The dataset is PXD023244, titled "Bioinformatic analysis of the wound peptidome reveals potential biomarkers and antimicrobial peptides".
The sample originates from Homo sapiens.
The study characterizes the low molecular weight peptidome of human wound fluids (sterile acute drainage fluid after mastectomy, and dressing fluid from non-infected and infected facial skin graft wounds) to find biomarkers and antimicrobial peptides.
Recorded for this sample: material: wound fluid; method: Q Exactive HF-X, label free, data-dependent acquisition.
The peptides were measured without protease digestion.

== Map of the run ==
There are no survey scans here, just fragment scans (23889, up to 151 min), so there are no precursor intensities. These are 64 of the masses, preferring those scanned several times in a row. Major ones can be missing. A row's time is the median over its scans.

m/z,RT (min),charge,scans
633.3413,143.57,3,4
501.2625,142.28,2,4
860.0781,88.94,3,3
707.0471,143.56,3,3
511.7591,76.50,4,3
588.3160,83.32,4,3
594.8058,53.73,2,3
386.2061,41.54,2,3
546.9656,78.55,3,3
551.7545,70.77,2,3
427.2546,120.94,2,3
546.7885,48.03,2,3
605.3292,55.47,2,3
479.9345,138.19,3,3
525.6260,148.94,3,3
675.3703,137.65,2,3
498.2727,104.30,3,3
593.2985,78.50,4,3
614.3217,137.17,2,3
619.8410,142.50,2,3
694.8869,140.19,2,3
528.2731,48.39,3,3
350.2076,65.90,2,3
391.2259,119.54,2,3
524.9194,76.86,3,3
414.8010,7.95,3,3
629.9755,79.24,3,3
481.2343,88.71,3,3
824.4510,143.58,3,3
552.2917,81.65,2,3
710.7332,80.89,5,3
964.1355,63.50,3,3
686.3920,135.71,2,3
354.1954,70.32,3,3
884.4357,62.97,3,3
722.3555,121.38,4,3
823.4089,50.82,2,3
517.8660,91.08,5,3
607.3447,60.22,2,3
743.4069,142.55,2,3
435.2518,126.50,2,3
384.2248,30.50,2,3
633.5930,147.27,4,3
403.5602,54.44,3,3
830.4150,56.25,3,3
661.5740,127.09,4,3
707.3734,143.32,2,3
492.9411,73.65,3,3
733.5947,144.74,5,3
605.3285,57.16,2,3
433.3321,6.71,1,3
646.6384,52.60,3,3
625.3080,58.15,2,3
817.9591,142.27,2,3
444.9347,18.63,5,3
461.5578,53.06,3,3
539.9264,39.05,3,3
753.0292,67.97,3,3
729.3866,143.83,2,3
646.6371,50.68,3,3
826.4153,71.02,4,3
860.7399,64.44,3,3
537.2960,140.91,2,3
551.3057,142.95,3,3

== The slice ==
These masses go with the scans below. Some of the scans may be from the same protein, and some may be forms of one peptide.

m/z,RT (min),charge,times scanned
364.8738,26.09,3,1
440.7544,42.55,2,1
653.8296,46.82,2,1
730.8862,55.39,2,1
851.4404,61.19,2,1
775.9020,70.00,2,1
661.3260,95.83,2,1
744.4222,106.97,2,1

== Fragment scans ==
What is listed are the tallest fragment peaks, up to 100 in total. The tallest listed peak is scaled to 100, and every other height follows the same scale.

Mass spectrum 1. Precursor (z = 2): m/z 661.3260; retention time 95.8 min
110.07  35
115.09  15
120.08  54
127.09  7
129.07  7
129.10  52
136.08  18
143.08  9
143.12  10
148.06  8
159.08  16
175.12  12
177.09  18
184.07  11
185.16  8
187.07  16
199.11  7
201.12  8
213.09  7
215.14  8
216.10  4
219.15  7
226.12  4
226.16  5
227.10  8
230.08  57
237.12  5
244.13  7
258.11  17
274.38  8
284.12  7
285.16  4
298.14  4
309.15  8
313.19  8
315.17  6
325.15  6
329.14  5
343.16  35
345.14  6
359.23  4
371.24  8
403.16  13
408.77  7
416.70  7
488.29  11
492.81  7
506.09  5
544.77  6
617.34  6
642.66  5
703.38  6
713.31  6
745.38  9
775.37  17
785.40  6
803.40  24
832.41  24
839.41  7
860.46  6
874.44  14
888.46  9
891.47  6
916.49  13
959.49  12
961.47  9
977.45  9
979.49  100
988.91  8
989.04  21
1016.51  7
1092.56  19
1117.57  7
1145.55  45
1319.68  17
Assignments: 120.08 [immonium F], 129.07 [int AG], 159.08 [y2-18], 177.09 [y2], 187.07 [int GE], 230.08 [b2], 258.11 [int AGE], 315.17 [a3], 325.15 [b3-18], 329.14 [int AGEA], 343.16 [b3], 345.14 [y4-18], 703.38 [y7], 775.37 [b6], 832.41 [y8], 860.46 [a7], 888.46 [b7], 959.49 [b8], 961.47 [y9-18], 979.49 [y9], 1016.51 [b9], 1092.56 [y10], 1117.57 [a10], 1145.55 [b10]
Top candidate: NDIFERIAGEAS
Estimated probability: 99%
Not ruled out: none
Source protein: Histone H2B type 1-K (H2BC12, O60814) (or a close relative)

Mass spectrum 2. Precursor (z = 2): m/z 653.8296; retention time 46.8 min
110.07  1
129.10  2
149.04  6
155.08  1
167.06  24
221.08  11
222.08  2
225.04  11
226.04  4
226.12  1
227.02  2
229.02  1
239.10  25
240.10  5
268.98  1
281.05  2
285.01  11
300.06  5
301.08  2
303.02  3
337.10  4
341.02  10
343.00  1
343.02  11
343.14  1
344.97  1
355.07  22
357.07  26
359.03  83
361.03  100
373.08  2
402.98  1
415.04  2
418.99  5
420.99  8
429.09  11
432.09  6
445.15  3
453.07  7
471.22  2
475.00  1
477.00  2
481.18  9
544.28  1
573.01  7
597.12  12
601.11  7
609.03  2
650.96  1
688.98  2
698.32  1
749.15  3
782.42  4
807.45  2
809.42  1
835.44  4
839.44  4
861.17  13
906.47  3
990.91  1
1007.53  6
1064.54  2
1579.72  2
Assignments: 782.42 [y8], 839.44 [y9], 1007.53 [y11], 1064.54 [y12]
Top candidate: GNAGPAGPAGPRGEV
Estimated probability: 90%
Not ruled out: none
Source protein: Collagen alpha-2(I) chain (COL1A2, P08123)

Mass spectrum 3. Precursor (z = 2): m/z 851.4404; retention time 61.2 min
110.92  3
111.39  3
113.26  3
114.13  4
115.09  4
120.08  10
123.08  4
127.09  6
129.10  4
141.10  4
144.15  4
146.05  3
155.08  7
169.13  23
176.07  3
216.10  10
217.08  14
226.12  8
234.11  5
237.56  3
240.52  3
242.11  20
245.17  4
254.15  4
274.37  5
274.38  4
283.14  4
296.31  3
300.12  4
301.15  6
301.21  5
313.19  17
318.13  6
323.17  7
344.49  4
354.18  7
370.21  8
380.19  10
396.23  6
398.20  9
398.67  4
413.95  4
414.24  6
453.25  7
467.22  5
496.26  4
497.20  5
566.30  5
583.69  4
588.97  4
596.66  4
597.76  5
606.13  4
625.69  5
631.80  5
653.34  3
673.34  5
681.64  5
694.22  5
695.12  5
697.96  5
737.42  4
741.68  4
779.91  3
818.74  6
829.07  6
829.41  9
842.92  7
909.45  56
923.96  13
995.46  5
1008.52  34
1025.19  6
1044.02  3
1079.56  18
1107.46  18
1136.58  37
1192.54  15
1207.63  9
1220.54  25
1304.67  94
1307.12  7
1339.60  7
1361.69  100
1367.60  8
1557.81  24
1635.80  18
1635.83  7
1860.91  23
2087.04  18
Assignments: 127.09 [int GP-28], 155.08 [int GP], 226.12 [int PQ], 242.11 [b3], 254.15 [int GPV], 283.14 [y3-18], 301.15 [y3], 323.17 [b4-18], 370.21 [a5], 380.19 [b5-18], 396.23 [int PAGAV], 398.20 [b5], 453.25 [int PAGAVG], 467.22 [int PSGPQ], 566.30 [b7], 842.92 [precursor-17^2+], 909.45 [y10], 1008.52 [y11], 1079.56 [y12], 1136.58 [y13], 1207.63 [y14], 1304.67 [y15], 1361.69 [y16], 1557.81 [y18]
Top candidate: SGPVGPAGAVGPRGPSGPQG
Estimated probability: 99%
Not ruled out: none
Source protein: Collagen alpha-2(I) chain (COL1A2, P08123)

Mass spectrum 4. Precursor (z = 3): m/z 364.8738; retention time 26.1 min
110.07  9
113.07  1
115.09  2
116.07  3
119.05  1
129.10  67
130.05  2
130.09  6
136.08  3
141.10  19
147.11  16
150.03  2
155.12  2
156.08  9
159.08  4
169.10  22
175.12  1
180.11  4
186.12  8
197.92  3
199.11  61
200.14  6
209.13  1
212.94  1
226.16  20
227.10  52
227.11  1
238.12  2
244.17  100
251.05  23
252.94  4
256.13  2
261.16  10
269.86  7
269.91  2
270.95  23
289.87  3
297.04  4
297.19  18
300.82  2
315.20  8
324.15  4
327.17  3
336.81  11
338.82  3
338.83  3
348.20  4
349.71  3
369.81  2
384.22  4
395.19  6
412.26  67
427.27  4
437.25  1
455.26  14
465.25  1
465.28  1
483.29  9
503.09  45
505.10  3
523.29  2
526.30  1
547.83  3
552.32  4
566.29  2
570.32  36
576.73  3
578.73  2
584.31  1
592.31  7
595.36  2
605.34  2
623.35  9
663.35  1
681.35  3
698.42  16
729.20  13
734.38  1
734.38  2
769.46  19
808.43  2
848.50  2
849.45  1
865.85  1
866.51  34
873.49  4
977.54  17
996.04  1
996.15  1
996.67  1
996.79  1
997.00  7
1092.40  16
Assignments: 129.10 [y1-18], 130.09 [y1-17], 141.10 [int PA-28], 147.11 [y1], 159.08 [int SA], 169.10 [int PA], 199.11 [a2], 200.14 [int AK], 226.16 [y2-18], 227.10 [b2], 238.12 [int SAP-18], 244.17 [y2], 256.13 [int SAP], 297.19 [y3-18], 315.20 [y3], 324.15 [b3], 327.17 [int SAPA], 349.71 [y7^2+], 384.22 [int PAKS], 395.19 [b4], 412.26 [y4], 455.26 [int PAKSA], 483.29 [y5], 523.29 [b5], 552.32 [y6-18], 570.32 [y6], 592.31 [b6-18], 663.35 [b7-18], 681.35 [b7], 698.42 [y7], 769.46 [y8], 848.50 [y9-18], 849.45 [b9], 866.51 [y9], 977.54 [y10-18]
Top candidate: PEPAKSAPAPK
Estimated probability: 99%
Not ruled out: none
Source protein: Histone H2B type 1-K (H2BC12, O60814) (or a close relative)

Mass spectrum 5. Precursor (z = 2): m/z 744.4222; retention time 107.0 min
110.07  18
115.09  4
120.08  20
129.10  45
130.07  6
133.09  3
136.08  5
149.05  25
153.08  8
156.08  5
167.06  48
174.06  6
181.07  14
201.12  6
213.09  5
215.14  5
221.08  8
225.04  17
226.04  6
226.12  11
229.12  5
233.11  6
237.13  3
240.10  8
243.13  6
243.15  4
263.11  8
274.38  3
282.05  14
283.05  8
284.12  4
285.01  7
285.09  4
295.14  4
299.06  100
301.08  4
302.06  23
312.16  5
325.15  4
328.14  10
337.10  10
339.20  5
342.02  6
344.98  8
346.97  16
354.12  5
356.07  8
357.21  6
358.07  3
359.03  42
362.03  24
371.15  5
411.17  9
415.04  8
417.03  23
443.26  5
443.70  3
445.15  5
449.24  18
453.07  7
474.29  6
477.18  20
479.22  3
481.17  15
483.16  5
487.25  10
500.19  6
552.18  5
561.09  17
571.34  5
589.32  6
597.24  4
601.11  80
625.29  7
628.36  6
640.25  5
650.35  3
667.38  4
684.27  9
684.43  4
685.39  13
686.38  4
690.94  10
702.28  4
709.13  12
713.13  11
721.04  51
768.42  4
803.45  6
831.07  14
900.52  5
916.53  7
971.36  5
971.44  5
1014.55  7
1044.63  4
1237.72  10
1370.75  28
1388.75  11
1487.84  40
Assignments: 215.14 [a2], 233.11 [y2], 243.13 [b2], 312.16 [b3-18], 474.29 [y4], 589.32 [y5], 628.36 [b11^2+], 667.38 [b6-18], 685.39 [b6], 768.42 [b7-18], 803.45 [y7], 916.53 [y8], 1014.55 [b9], 1044.63 [y9], 1237.72 [b11-18], 1370.75 [b12]
Top candidate: [Acetyl]-SLSNKLTLDKLDV
Estimated probability: 90%
Not ruled out: none
Source protein: Phosphoglycerate kinase 1 (PGK1, P00558)

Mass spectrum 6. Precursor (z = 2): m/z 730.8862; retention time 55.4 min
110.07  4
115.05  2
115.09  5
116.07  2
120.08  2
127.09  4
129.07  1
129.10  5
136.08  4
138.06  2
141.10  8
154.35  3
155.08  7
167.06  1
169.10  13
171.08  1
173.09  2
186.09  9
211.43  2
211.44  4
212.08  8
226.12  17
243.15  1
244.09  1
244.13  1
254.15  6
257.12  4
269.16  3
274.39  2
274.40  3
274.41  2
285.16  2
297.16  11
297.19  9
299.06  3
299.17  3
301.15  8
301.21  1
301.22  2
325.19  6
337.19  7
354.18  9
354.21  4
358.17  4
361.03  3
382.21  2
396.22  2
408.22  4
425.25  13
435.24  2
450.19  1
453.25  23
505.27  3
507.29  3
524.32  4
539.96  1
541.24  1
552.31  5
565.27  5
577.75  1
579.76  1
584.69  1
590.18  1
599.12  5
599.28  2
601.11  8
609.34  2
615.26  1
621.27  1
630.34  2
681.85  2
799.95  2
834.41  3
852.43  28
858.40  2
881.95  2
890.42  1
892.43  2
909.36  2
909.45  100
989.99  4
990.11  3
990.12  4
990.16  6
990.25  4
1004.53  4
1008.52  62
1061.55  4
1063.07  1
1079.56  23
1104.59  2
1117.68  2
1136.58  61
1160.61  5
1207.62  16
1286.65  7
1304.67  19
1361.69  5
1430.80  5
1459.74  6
Relative to scan 3, the neutral mass is about 241.11 Da lighter. The peaks in common include scan 3's y3, y10, y11, y12, y13, y14, y15 and y16. Shifted by that mass: scan 3's b7 to 325.19 (b4 here).
Assignments: 127.09 [int GP-28], 129.07 [int AG], 129.10 [a2], 141.10 [int PA-28], 155.08 [int GP], 169.10 [int PA], 186.09 [y2-18], 226.12 [int PQ], 254.15 [b3], 285.16 [int GAVG], 297.16 [int PAGA], 297.19 [a4], 299.17 [int AGAV], 301.15 [y3], 325.19 [b4], 354.21 [a5], 358.17 [y4], 382.21 [b5], 396.22 [int PAGAV], 425.25 [a6], 435.24 [b6-18], 453.25 [b6], 524.32 [a7], 552.31 [b7], 599.28 [y7], 609.34 [b8], 834.41 [y9-18], 852.43 [y9], 892.43 [y10-17], 909.45 [y10], 1008.52 [y11], 1061.55 [y12-18], 1079.56 [y12], 1136.58 [y13], 1160.61 [b14], 1207.62 [y14], 1286.65 [y15-18], 1304.67 [y15], 1361.69 [y16]
Top candidate: VGPAGAVGPRGPSGPQG
Estimated probability: 99%
Not ruled out: none
Source protein: Collagen alpha-2(I) chain (COL1A2, P08123)

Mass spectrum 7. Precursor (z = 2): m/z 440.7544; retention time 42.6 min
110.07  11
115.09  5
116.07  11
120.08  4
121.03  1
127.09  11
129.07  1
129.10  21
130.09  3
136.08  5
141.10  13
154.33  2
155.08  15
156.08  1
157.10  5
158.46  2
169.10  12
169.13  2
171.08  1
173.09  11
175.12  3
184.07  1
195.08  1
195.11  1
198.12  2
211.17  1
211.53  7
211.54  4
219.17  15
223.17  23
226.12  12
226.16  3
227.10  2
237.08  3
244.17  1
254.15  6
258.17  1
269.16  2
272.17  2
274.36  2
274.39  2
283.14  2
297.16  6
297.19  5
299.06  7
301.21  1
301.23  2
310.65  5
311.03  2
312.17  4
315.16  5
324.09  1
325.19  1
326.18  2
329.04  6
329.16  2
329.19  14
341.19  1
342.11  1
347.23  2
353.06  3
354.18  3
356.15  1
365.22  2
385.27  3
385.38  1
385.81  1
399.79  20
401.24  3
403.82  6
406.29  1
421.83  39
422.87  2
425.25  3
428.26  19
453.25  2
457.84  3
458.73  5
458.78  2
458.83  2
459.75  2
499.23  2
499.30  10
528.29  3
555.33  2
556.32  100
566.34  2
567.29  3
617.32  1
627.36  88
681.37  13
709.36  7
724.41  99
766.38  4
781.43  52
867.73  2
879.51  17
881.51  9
Against scan 6, the neutral mass is about 580.26 Da lighter. Recurring here: scan 6's b3, b4 and b6. Moved by the same mass: that scan's y9 to 272.17 (y2 here), y10 to 329.19 (y3 here), y11 to 428.26 (y4 here), y12 to 499.30 (y5 here), y13 to 556.32 (y6 here).
Assignments: 127.09 [int GP-28], 129.07 [int AG], 129.10 [a2], 141.10 [int PA-28], 155.08 [int GP], 157.10 [b2], 169.10 [int PA], 175.12 [y1], 226.12 [int GPA], 226.16 [a3], 254.15 [b3], 272.17 [y2], 283.14 [int GPAG], 297.16 [int PAGA], 297.19 [a4], 312.17 [y3-17], 325.19 [b4], 329.19 [y3], 425.25 [a6], 428.26 [y4], 453.25 [b6], 499.30 [y5], 556.32 [y6], 627.36 [y7], 724.41 [y8], 781.43 [y9]
Top candidate: VGPAGAVGPR
Estimated probability: 99%
Not ruled out: none
Source protein: Collagen alpha-2(I) chain (COL1A2, P08123)

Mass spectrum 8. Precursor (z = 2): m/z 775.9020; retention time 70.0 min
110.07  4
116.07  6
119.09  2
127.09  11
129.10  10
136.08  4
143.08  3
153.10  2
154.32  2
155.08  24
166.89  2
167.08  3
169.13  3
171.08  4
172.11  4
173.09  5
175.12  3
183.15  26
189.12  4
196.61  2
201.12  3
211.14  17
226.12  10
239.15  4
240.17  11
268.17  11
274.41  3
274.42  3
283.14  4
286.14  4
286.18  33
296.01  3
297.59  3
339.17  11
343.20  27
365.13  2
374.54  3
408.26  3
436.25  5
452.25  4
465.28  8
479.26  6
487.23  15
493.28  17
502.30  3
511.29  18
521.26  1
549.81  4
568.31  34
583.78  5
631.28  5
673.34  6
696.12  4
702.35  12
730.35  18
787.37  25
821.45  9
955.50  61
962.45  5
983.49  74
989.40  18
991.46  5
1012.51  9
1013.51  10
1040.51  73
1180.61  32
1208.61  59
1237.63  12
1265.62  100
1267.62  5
Assignments: 127.09 [int GP-28], 155.08 [int GP], 183.15 [int PI-28], 189.12 [y2], 211.14 [int PI], 226.12 [int GPA], 268.17 [y3-18], 283.14 [int GPAG], 286.18 [y3], 343.20 [y4], 436.25 [int PAGPI], 479.26 [int PVGPAG], 487.23 [b5], 511.29 [y6], 568.31 [y7], 631.28 [b7], 702.35 [a8], 730.35 [b8], 787.37 [b9], 821.45 [y10], 955.50 [a11], 983.49 [b11], 1012.51 [a12], 1040.51 [b12], 1180.61 [a14], 1208.61 [b14], 1237.63 [a15], 1265.62 [b15]
Top candidate: ARGSDGSVGPVGPAGPIG
Estimated probability: 99%
Not ruled out: none
Source protein: Collagen alpha-2(I) chain (COL1A2, P08123)

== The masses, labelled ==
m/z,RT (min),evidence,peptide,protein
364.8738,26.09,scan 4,PEPAKSAPAPK,H2BC12 (or a close relative)
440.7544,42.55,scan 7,VGPAGAVGPR,COL1A2
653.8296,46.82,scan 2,GNAGPAGPAGPRGEV,COL1A2
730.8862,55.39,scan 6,VGPAGAVGPRGPSGPQG,COL1A2
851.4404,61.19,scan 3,SGPVGPAGAVGPRGPSGPQG,COL1A2
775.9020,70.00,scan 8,ARGSDGSVGPVGPAGPIG,COL1A2
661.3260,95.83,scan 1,NDIFERIAGEAS,H2BC12 (or a close relative)
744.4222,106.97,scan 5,[Acetyl]-SLSNKLTLDKLDV,PGK1

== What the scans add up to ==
- Scans 1 and 4: 2 peptides of Histone H2B type 1-K (H2BC12, O60814). These scans cover residues 2-12 and 68-79 of its 126 residues. Each could also come from a close relative.
- Scans 2, 3, 6, 7 and 8: 5 peptides of Collagen alpha-2(I) chain (COL1A2, P08123). These scans cover residues 233-250, 271-285 and 984-1003 of its 1366 residues.